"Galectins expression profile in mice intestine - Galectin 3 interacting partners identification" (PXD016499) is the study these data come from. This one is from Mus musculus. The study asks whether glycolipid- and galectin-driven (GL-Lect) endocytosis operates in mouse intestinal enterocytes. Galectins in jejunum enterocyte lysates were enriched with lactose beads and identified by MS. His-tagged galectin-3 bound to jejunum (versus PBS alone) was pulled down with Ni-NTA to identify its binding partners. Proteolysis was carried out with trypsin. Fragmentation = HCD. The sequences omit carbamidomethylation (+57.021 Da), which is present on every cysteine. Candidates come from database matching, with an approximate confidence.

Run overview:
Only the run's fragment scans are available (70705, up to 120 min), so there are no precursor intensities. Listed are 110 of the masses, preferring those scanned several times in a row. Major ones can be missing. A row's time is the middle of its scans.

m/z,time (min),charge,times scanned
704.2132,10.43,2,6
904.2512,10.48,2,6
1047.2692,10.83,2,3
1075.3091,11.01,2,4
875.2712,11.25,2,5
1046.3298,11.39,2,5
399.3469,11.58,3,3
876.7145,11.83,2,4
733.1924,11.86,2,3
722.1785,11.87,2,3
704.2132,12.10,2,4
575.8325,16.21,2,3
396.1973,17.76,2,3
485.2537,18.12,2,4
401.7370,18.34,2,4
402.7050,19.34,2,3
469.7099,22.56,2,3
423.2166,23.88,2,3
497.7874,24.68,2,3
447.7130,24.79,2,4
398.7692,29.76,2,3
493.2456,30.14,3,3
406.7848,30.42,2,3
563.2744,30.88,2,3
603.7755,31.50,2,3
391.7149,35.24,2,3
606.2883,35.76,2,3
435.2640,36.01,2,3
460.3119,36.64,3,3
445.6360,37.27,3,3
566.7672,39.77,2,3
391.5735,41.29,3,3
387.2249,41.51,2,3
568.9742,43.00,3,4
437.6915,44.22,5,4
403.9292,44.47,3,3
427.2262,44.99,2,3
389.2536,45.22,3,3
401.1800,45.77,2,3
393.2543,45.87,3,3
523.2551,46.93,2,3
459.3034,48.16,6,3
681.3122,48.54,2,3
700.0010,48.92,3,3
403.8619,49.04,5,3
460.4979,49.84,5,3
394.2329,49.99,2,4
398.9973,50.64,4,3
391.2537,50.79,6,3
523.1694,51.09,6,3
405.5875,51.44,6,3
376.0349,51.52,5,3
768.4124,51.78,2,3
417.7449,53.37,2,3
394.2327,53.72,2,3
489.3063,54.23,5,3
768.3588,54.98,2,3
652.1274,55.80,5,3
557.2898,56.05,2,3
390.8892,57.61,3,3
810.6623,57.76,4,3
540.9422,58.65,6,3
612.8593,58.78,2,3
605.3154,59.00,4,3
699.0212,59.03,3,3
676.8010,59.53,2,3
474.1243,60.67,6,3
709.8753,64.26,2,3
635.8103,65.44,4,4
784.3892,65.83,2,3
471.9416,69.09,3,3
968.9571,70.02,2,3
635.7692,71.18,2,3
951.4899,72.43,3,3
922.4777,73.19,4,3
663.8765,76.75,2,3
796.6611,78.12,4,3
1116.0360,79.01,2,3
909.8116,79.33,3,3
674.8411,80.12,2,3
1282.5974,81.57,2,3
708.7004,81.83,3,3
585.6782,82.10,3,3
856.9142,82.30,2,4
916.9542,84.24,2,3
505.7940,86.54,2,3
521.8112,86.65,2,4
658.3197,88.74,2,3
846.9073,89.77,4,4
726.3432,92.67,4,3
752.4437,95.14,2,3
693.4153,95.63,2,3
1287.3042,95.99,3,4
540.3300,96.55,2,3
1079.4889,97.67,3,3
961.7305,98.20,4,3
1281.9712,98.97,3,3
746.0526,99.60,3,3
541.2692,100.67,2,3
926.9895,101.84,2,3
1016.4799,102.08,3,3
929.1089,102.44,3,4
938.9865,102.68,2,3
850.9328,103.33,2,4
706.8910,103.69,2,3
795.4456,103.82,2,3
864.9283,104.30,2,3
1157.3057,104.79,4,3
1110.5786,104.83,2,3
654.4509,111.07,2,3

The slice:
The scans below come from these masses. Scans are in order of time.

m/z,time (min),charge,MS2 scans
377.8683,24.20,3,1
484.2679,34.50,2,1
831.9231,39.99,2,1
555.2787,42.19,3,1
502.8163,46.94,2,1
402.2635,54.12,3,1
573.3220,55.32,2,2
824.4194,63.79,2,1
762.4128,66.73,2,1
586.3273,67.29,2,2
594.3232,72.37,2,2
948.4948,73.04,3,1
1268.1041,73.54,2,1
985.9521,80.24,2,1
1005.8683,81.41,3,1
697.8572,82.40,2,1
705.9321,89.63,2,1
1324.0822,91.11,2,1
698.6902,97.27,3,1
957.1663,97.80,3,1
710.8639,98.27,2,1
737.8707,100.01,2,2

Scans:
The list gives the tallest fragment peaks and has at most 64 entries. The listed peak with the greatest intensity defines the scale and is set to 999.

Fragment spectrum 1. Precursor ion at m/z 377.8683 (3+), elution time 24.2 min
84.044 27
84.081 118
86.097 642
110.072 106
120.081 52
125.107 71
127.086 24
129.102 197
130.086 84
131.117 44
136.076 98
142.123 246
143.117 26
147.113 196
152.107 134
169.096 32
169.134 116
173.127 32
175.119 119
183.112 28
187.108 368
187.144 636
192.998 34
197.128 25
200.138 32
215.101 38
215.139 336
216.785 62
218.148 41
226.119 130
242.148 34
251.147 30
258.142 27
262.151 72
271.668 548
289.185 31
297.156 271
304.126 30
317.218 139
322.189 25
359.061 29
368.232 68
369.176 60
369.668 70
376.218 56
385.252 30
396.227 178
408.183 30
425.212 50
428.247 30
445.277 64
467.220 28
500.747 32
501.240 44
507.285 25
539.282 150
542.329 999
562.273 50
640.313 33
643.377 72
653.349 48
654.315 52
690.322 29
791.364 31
Call: LQVTQHSYR (likely)
Peak assignments:
y1 +R	175.119
y3 +SY	425.212
y4 +H	562.273
y5 +Q	690.322
y6 +T	791.364
b2 +LQ	242.148
y3-NH3	408.183
y8-H2O(2+)	500.747
y8-NH3(2+)	501.240
immonium Q-NH3	84.044
immonium L/I	86.097
immonium H	110.072
immonium Y	136.076

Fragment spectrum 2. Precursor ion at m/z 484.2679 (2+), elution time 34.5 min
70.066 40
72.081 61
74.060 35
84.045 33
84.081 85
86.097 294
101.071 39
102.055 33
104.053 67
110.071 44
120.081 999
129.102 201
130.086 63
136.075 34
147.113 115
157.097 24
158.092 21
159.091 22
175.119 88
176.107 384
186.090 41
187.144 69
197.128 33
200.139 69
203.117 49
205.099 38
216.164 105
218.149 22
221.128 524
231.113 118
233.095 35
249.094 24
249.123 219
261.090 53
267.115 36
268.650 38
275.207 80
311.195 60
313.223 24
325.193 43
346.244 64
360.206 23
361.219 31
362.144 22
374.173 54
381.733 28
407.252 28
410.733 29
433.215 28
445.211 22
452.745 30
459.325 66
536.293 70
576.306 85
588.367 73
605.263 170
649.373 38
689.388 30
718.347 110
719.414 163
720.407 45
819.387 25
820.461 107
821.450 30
Call: FTMELAKK (near certain)
Peak assignments:
y1 +K	147.113
y2 +K	275.207
y3 +A	346.244
y4 +L	459.325
y5 +E	588.367
y6 +M	719.414
y6(2+)	360.206
y7 +T	820.461
y7(2+)	410.733
b2 +FT	249.123
y1-H2O	129.102
y1-NH3	130.086
b2-H2O	231.113
a2	221.128
AK internal	200.139
TM-CO internal	205.099
TM internal	233.095
ME internal	261.090
LAK internal	313.223
MEL internal	374.173
MELA internal	445.211
immonium T	74.060
immonium E-H2O	84.045
immonium K-NH3	84.081
immonium L/I	86.097
immonium E	102.055
immonium M	104.053
immonium F	120.081
Further peaks fit a co-eluting peptide: LRHEILLSQSVR/3 at m/z 484.29, with y1 175.119, y3 361.219, b3 407.252, b4 536.293, y5 576.306, b5 649.373, y6 689.388

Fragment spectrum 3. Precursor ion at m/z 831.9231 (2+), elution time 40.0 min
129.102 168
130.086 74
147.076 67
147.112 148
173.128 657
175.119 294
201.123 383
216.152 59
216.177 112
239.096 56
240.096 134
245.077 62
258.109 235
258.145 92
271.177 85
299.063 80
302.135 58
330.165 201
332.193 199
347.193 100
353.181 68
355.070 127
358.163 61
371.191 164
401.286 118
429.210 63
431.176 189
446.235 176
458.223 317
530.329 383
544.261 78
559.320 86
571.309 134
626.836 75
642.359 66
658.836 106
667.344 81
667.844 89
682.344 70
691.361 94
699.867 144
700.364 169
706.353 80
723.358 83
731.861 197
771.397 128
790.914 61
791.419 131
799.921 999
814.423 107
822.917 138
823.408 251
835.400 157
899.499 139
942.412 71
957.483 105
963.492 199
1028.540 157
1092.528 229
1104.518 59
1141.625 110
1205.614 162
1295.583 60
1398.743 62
Call: SIEQLEKEM[+15.9949]LNGQK (near certain)
Peak assignments:
y1 +K	147.112
y3 +GQ	332.193
y4 +N	446.235
y5 +L	559.320
y6 +M[+15.9949]	706.353
y7 +E	835.400
y8 +K	963.492
y9 +E	1092.528
y10 +L	1205.614
y11(2+) +Q	667.344
y12(2+) +E	731.861
b2 +SI	201.123
b3 +E	330.165
b4 +Q	458.223
b5 +L	571.309
b8 +EKE	957.483
b9 +M[+15.9949]	1104.518
y1-H2O	129.102
y1-NH3	130.086
y2-NH3	258.145
y4-NH3	429.210
y6-CH4SO	642.359
y7-CH4SO	771.397
y9-CH4SO	1028.540
y10-CH4SO	1141.625
y11-NH3(2+)	658.836
y12-CH4SO(2+)	699.867
y12-NH3(2+)	723.358
b6-H2O	682.344
a2	173.128
prec-CH4SO(2+)	799.921
prec-H2O(2+)	822.917
prec-NH3(2+)	823.408
EQ-H2O internal	240.096
EQ internal	258.109
IEQ-H2O internal	353.181
IEQ internal	371.191
y11(2+) isotope	667.844
y12-CH4SO(2+) isotope	700.364

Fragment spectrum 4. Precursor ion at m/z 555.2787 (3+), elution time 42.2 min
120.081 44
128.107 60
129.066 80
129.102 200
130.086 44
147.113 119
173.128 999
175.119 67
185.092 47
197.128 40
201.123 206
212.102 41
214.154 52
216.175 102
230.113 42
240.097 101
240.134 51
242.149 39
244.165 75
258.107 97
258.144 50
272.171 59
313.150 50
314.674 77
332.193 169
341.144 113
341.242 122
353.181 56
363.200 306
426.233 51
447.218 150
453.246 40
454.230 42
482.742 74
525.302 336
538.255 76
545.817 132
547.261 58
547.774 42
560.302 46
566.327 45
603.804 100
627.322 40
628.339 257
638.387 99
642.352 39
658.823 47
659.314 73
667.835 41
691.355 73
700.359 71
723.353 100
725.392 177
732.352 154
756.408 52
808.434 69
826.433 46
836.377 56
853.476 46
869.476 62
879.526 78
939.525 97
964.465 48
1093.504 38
Compared with scan 3, this peptide measures about 0.98 Da heavier. Shared peaks include scan 3's b2, y1 and y3. Moved by the same mass: scan 3's y4 to 447.218, y5 to 560.302, y7 to 836.377, y8 to 964.465, y9 to 1093.504.
Call: SIEQLEKEM[+15.9949]LN[+0.9840]GQK (near certain)
Peak assignments:
y1 +K	147.113
y3 +GQ	332.193
y4 +N[+0.9840]	447.218
y5 +L	560.302
y7 +EM[+15.9949]	836.377
y8 +K	964.465
y8(2+)	482.742
y9 +E	1093.504
y9(2+)	547.261
y10(2+) +L	603.804
y11(2+) +Q	667.835
y12(2+) +E	732.352
b2 +SI	201.123
b6	700.359
y1-H2O	129.102
y1-NH3	130.086
y2-NH3	258.144
y9-H2O(2+)	538.255
y11-H2O(2+)	658.823
y11-NH3(2+)	659.314
y12-H2O(2+)	723.353
a2	173.128
QL-CO internal	214.154
EQ-CO internal	230.113
EQ-H2O internal	240.097
QL internal	242.149
EQ internal	258.107

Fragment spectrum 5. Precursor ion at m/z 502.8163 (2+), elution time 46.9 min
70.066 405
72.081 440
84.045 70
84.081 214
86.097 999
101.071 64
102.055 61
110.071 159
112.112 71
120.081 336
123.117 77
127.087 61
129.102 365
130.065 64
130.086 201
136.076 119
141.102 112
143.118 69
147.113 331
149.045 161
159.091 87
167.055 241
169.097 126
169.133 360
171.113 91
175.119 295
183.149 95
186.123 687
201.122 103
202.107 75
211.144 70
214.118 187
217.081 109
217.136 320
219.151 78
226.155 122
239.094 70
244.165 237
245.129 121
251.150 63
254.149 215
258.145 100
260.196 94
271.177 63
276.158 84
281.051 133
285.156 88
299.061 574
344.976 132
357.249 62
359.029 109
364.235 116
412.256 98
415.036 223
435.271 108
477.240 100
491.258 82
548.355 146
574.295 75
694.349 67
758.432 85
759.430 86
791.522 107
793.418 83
Call: NVAILHLPK (near certain)
Peak assignments:
y1 +K	147.113
y2 +P	244.165
y3 +L	357.249
b2 +NV	214.118
b3 +A	285.156
y1-H2O	129.102
y1-NH3	130.086
y2-H2O	226.155
a2	186.123
ILH internal	364.235
AILH internal	435.271
immonium P	70.066
immonium V	72.081
immonium K-NH3	84.081
immonium L/I	86.097
immonium H	110.071

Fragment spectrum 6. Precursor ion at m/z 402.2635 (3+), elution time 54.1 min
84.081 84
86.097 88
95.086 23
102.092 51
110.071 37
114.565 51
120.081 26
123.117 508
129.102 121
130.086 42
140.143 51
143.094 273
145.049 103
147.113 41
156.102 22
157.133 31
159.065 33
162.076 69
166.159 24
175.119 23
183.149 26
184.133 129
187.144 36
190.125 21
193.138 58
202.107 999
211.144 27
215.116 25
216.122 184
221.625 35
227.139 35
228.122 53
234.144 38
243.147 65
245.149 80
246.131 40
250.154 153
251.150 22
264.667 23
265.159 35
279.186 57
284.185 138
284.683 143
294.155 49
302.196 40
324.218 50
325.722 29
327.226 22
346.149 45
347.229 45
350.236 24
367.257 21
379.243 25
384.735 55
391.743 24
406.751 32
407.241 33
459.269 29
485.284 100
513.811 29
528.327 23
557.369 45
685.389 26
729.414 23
Call: unidentified

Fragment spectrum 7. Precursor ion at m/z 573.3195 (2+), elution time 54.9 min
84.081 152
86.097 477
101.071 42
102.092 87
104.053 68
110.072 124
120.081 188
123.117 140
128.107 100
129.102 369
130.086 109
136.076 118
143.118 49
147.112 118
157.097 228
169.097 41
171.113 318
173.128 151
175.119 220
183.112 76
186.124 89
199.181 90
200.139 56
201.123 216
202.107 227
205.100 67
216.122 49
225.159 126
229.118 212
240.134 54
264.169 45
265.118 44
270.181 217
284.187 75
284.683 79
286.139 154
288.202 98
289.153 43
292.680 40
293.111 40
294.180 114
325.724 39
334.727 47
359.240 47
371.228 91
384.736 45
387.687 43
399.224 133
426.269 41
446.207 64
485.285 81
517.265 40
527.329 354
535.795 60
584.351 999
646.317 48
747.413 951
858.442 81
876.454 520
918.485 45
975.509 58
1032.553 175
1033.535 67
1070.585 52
Call: LGVEYGPAAIR (near certain)
Peak assignments:
y1 +R	175.119
y2 +I	288.202
y3 +A	359.240
y5 +PA	527.329
y5(2+)	264.169
y6 +G	584.351
y6(2+)	292.680
y7 +Y	747.413
y8 +E	876.454
y10 +GV	1032.553
b2 +LG	171.113
b3 +V	270.181
b4 +E	399.224
b9	858.442
a2	143.118
a4	371.228
GV-CO internal	129.102
GV internal	157.097
PA internal	169.097
VE-CO internal	201.123
VE internal	229.118
PAA internal	240.134
EY-CO internal	265.118
GVE internal	286.139
EY internal	293.111
immonium L/I	86.097
immonium Y	136.076

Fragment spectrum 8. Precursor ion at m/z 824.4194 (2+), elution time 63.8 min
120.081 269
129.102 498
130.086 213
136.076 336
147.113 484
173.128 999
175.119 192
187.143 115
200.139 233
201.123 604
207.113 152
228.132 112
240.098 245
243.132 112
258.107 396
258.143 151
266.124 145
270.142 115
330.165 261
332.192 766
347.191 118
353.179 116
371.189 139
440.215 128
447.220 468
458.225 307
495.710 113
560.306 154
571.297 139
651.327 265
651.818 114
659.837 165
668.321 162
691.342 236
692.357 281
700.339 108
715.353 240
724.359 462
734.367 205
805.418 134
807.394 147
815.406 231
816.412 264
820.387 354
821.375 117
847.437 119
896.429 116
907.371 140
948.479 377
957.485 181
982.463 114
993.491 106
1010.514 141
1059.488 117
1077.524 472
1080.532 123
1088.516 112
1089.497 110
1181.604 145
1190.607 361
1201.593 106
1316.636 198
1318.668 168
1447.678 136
Compared with scan 4, the neutral mass is about 15.99 Da lighter. Recurring here: scan 4's b2, y1, y3, y4 and y5. Moved by the same mass, divided by the ion's charge: scan 4's y7 to 820.387, y8 to 948.479, y9 to 1077.524, y11(2+) to 659.837, y12(2+) to 724.359.
Call: SIEQLEKEMLN[+0.9840]GQK (near certain)
Peak assignments:
y1 +K	147.113
y3 +GQ	332.192
y4 +N[+0.9840]	447.220
y5 +L	560.306
y6 +M	691.342
y7 +E	820.387
y8 +K	948.479
y9 +E	1077.524
y10 +L	1190.607
y11 +Q	1318.668
y11(2+)	659.837
y12(2+) +E	724.359
b2 +SI	201.123
b3 +E	330.165
b4 +Q	458.225
b8	957.485
b9 +M	1088.516
b11 +LN[+0.9840]	1316.636
y1-H2O	129.102
y1-NH3	130.086
y2-NH3	258.143
y11-NH3(2+)	651.327
y12-H2O(2+)	715.353
b4-H2O	440.215
a2	173.128
prec-H2O(2+)	815.406
EQ-H2O internal	240.098
IE internal	243.132
EQ internal	258.107
IEQ-H2O internal	353.179
IEQ internal	371.189

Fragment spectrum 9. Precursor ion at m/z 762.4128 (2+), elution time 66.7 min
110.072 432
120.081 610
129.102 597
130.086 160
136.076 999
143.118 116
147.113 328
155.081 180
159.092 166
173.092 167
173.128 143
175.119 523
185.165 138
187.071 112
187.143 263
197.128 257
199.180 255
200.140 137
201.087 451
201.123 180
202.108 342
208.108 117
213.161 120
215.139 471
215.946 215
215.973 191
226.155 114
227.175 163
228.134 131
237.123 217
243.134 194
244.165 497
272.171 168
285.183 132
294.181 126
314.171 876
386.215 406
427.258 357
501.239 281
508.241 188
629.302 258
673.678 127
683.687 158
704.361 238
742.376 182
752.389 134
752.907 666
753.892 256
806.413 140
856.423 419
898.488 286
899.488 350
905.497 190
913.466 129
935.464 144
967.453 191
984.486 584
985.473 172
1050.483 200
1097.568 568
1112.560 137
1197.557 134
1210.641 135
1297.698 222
Call: AELLLQNLQN[+0.9840]GGPR (near certain)
Peak assignments:
y1 +R	175.119
y2 +P	272.171
y4 +GG	386.215
y5 +N[+0.9840]	501.239
y6 +Q	629.302
y7 +L	742.376
y8 +N	856.423
y9 +Q	984.486
y10 +L	1097.568
y11 +L	1210.641
b2 +AE	201.087
b3 +L	314.171
b4 +L	427.258
y9-NH3	967.453
a2	173.092
prec-NH3(2+)	753.892

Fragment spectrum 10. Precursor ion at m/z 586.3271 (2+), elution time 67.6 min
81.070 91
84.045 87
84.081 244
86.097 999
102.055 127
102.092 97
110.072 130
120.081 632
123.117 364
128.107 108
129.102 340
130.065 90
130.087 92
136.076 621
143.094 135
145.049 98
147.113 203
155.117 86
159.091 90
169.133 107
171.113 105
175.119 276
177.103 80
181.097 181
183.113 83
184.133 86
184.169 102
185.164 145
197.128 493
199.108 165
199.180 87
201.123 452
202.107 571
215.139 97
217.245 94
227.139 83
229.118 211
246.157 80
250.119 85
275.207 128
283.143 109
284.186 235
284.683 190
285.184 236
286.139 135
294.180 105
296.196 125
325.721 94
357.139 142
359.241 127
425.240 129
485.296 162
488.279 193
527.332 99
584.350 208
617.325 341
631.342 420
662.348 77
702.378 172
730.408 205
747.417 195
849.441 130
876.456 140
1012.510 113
Relative to scan 7, the neutral mass is about 26.02 Da heavier. Recurring here: that scan's y1, y3, y5, y6, y7 and y8. Shifted by that mass: that scan's b2 to 197.128, b3 to 296.196, b4 to 425.240.
Call: [+26.0157]-LGVEYGPAAIR (very likely)
Peak assignments:
y1 +R	175.119
y3 +AI	359.241
y5 +PA	527.332
y6 +G	584.350
y7 +Y	747.417
y8 +E	876.456
b2 +[+26.0157]-LG	197.128
b3 +V	296.196
b4 +E	425.240
a2	169.133
GVE internal	286.139
immonium E-H2O	84.045
immonium L/I	86.097
immonium E	102.055
immonium Y	136.076

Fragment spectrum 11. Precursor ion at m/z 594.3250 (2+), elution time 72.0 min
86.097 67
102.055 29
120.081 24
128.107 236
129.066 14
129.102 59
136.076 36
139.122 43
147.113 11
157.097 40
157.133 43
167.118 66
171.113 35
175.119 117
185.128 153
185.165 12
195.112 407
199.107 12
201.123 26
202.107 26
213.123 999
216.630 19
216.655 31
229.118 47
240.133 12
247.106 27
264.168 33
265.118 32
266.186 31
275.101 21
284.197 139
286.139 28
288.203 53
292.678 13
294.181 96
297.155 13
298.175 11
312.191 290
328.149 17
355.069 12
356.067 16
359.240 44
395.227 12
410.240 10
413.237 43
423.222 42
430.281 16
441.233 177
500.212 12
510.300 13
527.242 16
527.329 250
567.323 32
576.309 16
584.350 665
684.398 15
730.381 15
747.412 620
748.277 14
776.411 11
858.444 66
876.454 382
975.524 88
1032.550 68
Against scan 7, this peptide measures about 42.01 Da heavier. Recurring here: that scan's y3, y5, y5(2+), y6, y6(2+), y7, y8 and y10. Shifted by that mass: that scan's b2 to 213.123, b3 to 312.191, b4 to 441.233.
Call: [+42.0106]-LGVEYGPAAIR (very likely)
Peak assignments:
y1 +R	175.119
y2 +I	288.203
y3 +A	359.240
y5 +PA	527.329
y5(2+)	264.168
y6 +G	584.350
y6(2+)	292.678
y7 +Y	747.412
y8 +E	876.454
y9 +V	975.524
y10 +G	1032.550
b2 +[+42.0106]-LG	213.123
b3 +V	312.191
b4 +E	441.233
y5-NH3	510.300
y6-NH3	567.323
y7-NH3	730.381
y8-H2O	858.444
b2-H2O	195.112
b3-H2O	294.181
b4-H2O	423.222
a1	128.107
a2	185.128
a3	284.197
a4	413.237
GV-CO internal	129.102
GV internal	157.097
VE-CO internal	201.123
VE internal	229.118
PAA internal	240.133
GVE internal	286.139
GPAA internal	297.155
immonium L/I	86.097
immonium E	102.055
immonium Y	136.076

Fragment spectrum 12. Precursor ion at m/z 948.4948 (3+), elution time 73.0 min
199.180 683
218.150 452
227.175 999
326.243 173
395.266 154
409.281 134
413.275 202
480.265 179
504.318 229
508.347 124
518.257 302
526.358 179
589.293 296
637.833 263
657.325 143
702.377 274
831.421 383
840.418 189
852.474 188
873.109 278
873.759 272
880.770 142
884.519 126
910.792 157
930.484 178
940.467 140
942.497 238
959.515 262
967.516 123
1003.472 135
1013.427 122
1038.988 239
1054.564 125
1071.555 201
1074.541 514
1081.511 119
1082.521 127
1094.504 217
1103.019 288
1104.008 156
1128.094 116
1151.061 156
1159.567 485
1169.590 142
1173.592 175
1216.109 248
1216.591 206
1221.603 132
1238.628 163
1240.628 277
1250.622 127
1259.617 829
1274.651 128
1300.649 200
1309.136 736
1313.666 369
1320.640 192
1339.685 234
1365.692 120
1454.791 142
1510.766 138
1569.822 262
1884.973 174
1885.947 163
Call: ILVSLLQASRDEEDTVDKELAGQDAK (near certain)
Peak assignments:
y2 +AK	218.150
y5 +GQD	518.257
y6 +A	589.293
y7 +L	702.377
y8 +E	831.421
y9 +K	959.515
y9(2+)	480.265
y10 +D	1074.541
y12 +TV	1274.651
y12(2+)	637.833
y18(2+)	1003.472
y19(2+) +A	1038.988
y20(2+) +Q	1103.019
y21(2+) +L	1159.567
y22(2+) +L	1216.109
y23(2+) +S	1259.617
y24(2+) +V	1309.136
y25(2+) +L	1365.692
y25(3+)	910.792
b2 +IL	227.175
b3 +V	326.243
b4 +S	413.275
b5 +L	526.358
b13	1454.791
b14 +D	1569.822
b17 +TVD	1884.973
b19(2+) +KE	1071.555
b20(2+) +L	1128.094
b24(2+)	1313.666
y20-NH3(2+)	1094.504
y21-NH3(2+)	1151.061
y23-H2O(2+)	1250.622
y24-NH3(2+)	1300.649
b4-H2O	395.266
b5-H2O	508.347
a2	199.180
prec-H2O(3+)	942.497

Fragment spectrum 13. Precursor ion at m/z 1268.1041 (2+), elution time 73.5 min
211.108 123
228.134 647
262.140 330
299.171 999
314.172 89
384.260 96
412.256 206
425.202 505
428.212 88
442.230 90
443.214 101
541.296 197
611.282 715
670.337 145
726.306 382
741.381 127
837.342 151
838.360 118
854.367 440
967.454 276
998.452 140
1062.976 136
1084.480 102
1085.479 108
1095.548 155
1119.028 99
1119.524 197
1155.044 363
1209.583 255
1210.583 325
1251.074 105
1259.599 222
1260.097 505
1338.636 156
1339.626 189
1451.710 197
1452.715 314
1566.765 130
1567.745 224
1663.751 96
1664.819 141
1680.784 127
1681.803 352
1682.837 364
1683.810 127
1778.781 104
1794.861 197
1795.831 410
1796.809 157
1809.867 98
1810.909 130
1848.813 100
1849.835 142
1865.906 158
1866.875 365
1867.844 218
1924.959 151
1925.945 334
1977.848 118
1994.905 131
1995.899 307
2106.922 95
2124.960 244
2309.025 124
Call: VQALEEANNDLENKIQDWYDK (near certain)
Peak assignments:
y2 +DK	262.140
y3 +Y	425.202
y4 +W	611.282
y5 +D	726.306
y6 +Q	854.367
y7 +I	967.454
y8 +K	1095.548
y9 +N	1209.583
y10 +E	1338.636
y11 +L	1451.710
y12 +D	1566.765
y13 +N	1680.784
y14 +N	1794.861
y16 +EA	1994.905
y18(2+) +LE	1119.028
b2 +VQ	228.134
b3 +A	299.171
b4 +L	412.256
b5 +E	541.296
b6 +E	670.337
b7 +A	741.381
b10 +NND	1084.480
b16	1809.867
b17 +D	1924.959
y6-NH3	837.342
y13-NH3	1663.751
y15-NH3	1848.813
y16-NH3	1977.848
y17-NH3	2106.922
b2-NH3	211.108
b15-NH3	1664.819
a4	384.260
prec-NH3(2+)	1259.599
ALE internal	314.172
QALE internal	442.230
ALEE internal	443.214
b10 isotope	1085.479
y18(2+) isotope	1119.524
y9 isotope	1210.583
prec-NH3(2+) isotope	1260.097
y11 isotope	1452.715
y16 isotope	1995.899

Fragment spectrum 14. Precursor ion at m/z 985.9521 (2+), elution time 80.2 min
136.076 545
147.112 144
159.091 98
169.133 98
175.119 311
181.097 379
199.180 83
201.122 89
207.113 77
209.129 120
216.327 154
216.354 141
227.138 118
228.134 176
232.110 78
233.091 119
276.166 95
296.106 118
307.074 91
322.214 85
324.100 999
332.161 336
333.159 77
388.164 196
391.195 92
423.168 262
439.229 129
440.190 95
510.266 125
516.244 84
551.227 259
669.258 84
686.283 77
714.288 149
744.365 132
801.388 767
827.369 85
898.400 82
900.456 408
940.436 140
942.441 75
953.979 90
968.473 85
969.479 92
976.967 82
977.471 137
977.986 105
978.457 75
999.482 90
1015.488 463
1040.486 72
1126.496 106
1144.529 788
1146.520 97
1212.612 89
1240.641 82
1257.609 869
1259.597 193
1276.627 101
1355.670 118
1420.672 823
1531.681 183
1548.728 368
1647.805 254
Call: YCVQYLEDVGSFAYTR (near certain)
Peak assignments:
y1 +R	175.119
y2 +T	276.166
y3 +Y	439.229
y4 +A	510.266
y6 +SF	744.365
y7 +G	801.388
y8 +V	900.456
y9 +D	1015.488
y10 +E	1144.529
y11 +L	1257.609
y12 +Y	1420.672
y13 +Q	1548.728
y14 +V	1647.805
b2 +YC	324.100
b3 +V	423.168
b4 +Q	551.227
b5 +Y	714.288
b6 +L	827.369
a2	296.106
VQ internal	228.134
CVQ internal	388.164
VQY internal	391.195
immonium Y	136.076

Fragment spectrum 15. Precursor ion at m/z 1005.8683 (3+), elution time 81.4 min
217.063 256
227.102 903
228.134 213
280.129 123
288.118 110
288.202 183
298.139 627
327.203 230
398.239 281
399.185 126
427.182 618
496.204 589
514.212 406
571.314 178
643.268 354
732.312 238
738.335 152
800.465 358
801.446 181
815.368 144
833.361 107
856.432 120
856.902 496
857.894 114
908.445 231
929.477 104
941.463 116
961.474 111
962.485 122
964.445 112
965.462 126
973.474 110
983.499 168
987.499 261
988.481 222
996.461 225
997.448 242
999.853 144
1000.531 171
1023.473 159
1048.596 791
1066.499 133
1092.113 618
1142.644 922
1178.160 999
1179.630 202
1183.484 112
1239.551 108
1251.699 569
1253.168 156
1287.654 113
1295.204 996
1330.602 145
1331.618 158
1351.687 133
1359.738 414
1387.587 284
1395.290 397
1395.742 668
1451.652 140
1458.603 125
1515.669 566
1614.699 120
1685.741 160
Call: [+26.0157]-EAAESFATSPLSYRPVAIALDTKGPEIR (toss-up)
Peak assignments:
y2 +IR	288.202
y5 +GPE	571.314
y7 +TK	800.465
y19(2+)	1048.596
y20(2+) +S	1092.113
y21(2+) +T	1142.644
y22(2+) +A	1178.160
y23(2+) +F	1251.699
y24(2+) +S	1295.204
y25(2+) +E	1359.738
b2 +[+26.0157]-EA	227.102
b3 +A	298.139
b4 +E	427.182
b5 +S	514.212
b7 +FA	732.312
b8 +T	833.361
b3-H2O	280.129
b5-H2O	496.204
b6-H2O	643.268
b8-H2O	815.368
a4	399.185
prec-H2O(3+)	999.853
AES internal	288.118

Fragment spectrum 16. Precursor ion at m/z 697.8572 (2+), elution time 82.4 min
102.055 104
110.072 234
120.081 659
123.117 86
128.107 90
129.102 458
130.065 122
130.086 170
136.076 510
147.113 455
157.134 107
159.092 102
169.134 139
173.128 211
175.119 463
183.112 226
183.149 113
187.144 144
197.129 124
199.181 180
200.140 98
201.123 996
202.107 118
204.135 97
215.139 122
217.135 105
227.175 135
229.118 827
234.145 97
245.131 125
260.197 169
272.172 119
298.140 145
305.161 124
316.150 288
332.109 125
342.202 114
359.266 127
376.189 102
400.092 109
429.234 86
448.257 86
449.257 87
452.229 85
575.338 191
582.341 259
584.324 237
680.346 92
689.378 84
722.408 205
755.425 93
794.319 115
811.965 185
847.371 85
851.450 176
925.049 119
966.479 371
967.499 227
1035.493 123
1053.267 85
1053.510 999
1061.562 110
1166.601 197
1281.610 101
Call: LDISDEFSEVIK (near certain)
Peak assignments:
y1 +K	147.113
y2 +I	260.197
y3 +V	359.266
y5 +SE	575.338
y6 +F	722.408
y7 +E	851.450
y8 +D	966.479
y9 +S	1053.510
y10 +I	1166.601
y11 +D	1281.610
b2 +LD	229.118
b3 +I	342.202
b4 +S	429.234
y1-H2O	129.102
y1-NH3	130.086
y9-H2O	1035.493
a2	201.123
DIS-H2O internal	298.140
DIS internal	316.150
SDE internal	332.109
immonium E	102.055
immonium F	120.081

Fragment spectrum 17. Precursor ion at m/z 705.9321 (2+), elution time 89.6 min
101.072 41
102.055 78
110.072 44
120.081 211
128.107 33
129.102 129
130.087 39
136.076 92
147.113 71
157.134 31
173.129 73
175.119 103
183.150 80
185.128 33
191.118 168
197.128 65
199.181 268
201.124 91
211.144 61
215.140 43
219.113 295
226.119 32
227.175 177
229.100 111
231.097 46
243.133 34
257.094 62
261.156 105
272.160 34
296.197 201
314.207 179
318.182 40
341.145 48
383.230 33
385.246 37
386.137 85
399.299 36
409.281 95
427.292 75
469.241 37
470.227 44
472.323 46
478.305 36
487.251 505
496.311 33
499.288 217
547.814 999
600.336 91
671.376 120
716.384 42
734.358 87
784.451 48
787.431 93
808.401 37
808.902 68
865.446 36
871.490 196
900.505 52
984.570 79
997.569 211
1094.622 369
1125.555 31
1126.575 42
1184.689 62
Call: LLSLISIALPENK (near certain)
Peak assignments:
y1 +K	147.113
y2 +N	261.156
y4 +PE	487.251
y5 +L	600.336
y6 +A	671.376
y7 +I	784.451
y8 +S	871.490
y9 +I	984.570
y11 +SL	1184.689
b2 +LL	227.175
b3 +S	314.207
b4 +L	427.292
y1-H2O	129.102
y1-NH3	130.087
y4-H2O	469.241
y4-NH3	470.227
b3-H2O	296.197
b4-H2O	409.281
a2	199.181
a4	399.299
SIA internal	272.160
PEN internal	341.145
ISIA internal	385.246
immonium E	102.055

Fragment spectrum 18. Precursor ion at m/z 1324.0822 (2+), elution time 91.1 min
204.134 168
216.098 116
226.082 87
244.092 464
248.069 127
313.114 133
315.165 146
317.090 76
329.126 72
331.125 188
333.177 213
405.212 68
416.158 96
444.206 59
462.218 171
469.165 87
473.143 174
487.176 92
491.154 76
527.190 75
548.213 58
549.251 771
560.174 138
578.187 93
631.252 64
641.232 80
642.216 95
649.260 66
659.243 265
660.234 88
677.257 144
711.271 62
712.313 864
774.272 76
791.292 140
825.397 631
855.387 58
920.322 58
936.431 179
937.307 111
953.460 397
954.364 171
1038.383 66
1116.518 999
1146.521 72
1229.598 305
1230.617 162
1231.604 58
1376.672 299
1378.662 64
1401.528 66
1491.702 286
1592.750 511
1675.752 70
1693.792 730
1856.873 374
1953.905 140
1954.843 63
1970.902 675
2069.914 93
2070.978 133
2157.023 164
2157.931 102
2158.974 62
Call: NESCSVNYTTDFIYQLYSEEGK (near certain)
Peak assignments:
y2 +GK	204.134
y3 +E	333.177
y4 +E	462.218
y5 +S	549.251
y6 +Y	712.313
y7 +L	825.397
y8 +Q	953.460
y9 +Y	1116.518
y10 +I	1229.598
y11 +F	1376.672
y12 +D	1491.702
y13 +T	1592.750
y14 +T	1693.792
y15 +Y	1856.873
y16 +N	1970.902
y18 +SV	2157.023
b2 +NE	244.092
b3 +S	331.125
b4 +C	491.154
b5 +S	578.187
b6 +V	677.257
b7 +N	791.292
b8 +Y	954.364
y3-H2O	315.165
y4-H2O	444.206
y8-NH3	936.431
b2-H2O	226.082
b3-H2O	313.114
b4-H2O	473.143
b5-H2O	560.174
b6-H2O	659.243
b6-NH3	660.234
b7-NH3	774.272
b9-NH3	1038.383
b12-NH3	1401.528
a2	216.098
a6	649.260
SC internal	248.069
IYQ internal	405.212

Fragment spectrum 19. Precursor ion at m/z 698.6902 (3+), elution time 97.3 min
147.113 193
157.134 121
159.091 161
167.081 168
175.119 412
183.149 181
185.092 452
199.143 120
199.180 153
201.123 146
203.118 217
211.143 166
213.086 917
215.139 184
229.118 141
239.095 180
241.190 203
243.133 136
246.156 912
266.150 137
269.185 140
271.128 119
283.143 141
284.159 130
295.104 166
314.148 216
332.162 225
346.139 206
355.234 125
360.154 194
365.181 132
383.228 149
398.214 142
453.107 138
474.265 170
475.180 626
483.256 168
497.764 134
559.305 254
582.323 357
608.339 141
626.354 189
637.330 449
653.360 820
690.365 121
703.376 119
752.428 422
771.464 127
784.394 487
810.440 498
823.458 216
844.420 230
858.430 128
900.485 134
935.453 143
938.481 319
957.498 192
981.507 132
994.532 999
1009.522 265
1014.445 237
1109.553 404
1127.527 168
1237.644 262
Call: [+26.0157]-EGFDPSVVKDPLFYLDAR (very likely)
Peak assignments:
y1 +R	175.119
y2 +A	246.156
y4 +LD	474.265
y5 +Y	637.330
y6 +F	784.394
y8 +PL	994.532
y8(2+)	497.764
y9 +D	1109.553
y10 +K	1237.644
y14(2+)	810.440
b2 +[+26.0157]-EG	213.086
b3 +F	360.154
b4 +D	475.180
b15-H2O(2+)	858.430
a2	185.092
a3	332.162
PL-CO internal	183.149
VV internal	199.143
LD-CO internal	201.123
PL internal	211.143
LD internal	229.118
PSV-H2O internal	266.150
PSV internal	284.159
PSVV internal	383.228

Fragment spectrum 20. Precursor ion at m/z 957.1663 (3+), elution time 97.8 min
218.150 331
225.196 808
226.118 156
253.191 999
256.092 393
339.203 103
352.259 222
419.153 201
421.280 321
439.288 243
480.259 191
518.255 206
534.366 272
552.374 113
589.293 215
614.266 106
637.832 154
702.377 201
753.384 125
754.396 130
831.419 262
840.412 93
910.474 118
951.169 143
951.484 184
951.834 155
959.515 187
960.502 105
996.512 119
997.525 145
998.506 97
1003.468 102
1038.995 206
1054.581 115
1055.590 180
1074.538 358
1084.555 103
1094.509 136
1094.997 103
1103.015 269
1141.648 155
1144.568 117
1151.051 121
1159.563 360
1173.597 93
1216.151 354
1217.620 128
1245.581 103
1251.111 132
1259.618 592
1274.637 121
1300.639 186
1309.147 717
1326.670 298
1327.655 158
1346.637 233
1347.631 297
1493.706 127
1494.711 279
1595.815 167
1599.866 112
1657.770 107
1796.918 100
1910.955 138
Compared with scan 12, the neutral mass is about 26.01 Da heavier. The peaks in common include that scan's y9(2+), y10, y12(2+), y18(2+), y20(2+), y21(2+), y23(2+) and y24(2+). Moved by the same mass: scan 12's b2 to 253.191, b3 to 352.259, b4 to 439.288, b5 to 552.374, b14 to 1595.815.
Call: [+26.0157]-ILVSLLQASRDEEDTVDKELAGQDAK (likely)
Peak assignments:
y2 +AK	218.150
y5 +GQD	518.255
y6 +A	589.293
y7 +L	702.377
y8 +E	831.419
y9 +K	959.515
y9(2+)	480.259
y10 +D	1074.538
y12(2+) +TV	637.832
y18(2+)	1003.468
y20(2+) +QA	1103.015
y21(2+) +L	1159.563
y23(2+) +SL	1259.618
y24(2+) +V	1309.147
b2 +[+26.0157]-IL	253.191
b3 +V	352.259
b4 +S	439.288
b5 +L	552.374
b14	1595.815
b17 +TVD	1910.955
b19(2+) +KE	1084.555
b24(2+)	1326.670
y20-NH3(2+)	1094.509
y21-NH3(2+)	1151.051
y23-NH3(2+)	1251.111
y24-NH3(2+)	1300.639
b4-H2O	421.280
b5-H2O	534.366
a2	225.196
prec-NH3(3+)	951.484

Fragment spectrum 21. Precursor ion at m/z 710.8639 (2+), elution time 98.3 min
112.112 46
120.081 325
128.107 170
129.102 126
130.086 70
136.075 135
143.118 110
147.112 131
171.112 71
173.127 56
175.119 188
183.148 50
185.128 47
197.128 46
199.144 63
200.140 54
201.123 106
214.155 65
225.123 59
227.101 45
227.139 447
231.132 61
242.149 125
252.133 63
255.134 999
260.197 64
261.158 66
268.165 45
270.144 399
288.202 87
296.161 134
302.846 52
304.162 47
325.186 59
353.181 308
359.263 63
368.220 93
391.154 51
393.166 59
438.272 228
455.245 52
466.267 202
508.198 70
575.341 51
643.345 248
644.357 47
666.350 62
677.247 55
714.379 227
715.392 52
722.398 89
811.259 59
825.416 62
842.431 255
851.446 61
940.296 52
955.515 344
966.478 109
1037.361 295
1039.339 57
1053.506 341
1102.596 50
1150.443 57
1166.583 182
Against scan 16, the neutral mass is about 26.01 Da heavier. The peaks in common include scan 16's y2, y3, y5, y6, y7, y8, y9 and y10. Moved by the same mass: scan 16's b2 to 255.134, b3 to 368.220, b4 to 455.245.
Call: [+26.0157]-LDISDEFSEVIK (likely)
Peak assignments:
y1 +K	147.112
y2 +I	260.197
y3 +V	359.263
y5 +SE	575.341
y6 +F	722.398
y7 +E	851.446
y8 +D	966.478
y9 +S	1053.506
y10 +I	1166.583
b2 +[+26.0157]-LD	255.134
b3 +I	368.220
b4 +S	455.245
y1-H2O	129.102
y1-NH3	130.086
a1	112.112
a2	227.139
immonium F	120.081

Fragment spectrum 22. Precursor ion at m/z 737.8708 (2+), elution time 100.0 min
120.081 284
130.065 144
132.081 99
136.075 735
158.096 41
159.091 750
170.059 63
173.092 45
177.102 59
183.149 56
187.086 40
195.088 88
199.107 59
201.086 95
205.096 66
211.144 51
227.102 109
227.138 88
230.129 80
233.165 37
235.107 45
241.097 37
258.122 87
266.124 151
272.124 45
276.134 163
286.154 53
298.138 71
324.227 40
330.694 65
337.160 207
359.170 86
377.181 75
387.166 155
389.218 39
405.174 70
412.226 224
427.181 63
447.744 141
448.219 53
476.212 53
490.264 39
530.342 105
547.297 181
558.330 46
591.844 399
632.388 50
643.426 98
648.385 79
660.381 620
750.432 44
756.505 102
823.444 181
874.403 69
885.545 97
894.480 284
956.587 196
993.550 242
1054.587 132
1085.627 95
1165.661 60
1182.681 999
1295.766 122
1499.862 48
Call: unknown

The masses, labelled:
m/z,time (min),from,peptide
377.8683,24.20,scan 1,LQVTQHSYR (uncertain)
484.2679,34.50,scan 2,FTMELAKK
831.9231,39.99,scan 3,SIEQLEKEM[+15.9949]LNGQK
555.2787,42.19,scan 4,SIEQLEKEM[+15.9949]LN[+0.9840]GQK
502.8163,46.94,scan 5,NVAILHLPK
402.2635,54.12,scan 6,not assigned
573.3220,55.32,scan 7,LGVEYGPAAIR
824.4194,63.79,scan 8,SIEQLEKEMLN[+0.9840]GQK
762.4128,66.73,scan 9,AELLLQNLQN[+0.9840]GGPR
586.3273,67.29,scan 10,[+26.0157]-LGVEYGPAAIR
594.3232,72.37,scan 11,[+42.0106]-LGVEYGPAAIR
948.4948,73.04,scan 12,ILVSLLQASRDEEDTVDKELAGQDAK
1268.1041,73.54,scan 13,VQALEEANNDLENKIQDWYDK
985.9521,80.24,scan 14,YCVQYLEDVGSFAYTR
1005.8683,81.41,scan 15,[+26.0157]-EAAESFATSPLSYRPVAIALDTKGPEIR (only a guess)
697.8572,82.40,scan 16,LDISDEFSEVIK
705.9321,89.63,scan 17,LLSLISIALPENK
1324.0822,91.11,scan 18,NESCSVNYTTDFIYQLYSEEGK
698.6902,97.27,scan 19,[+26.0157]-EGFDPSVVKDPLFYLDAR
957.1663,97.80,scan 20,[+26.0157]-ILVSLLQASRDEEDTVDKELAGQDAK (uncertain)
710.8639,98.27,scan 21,[+26.0157]-LDISDEFSEVIK (uncertain)
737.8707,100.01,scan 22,not assigned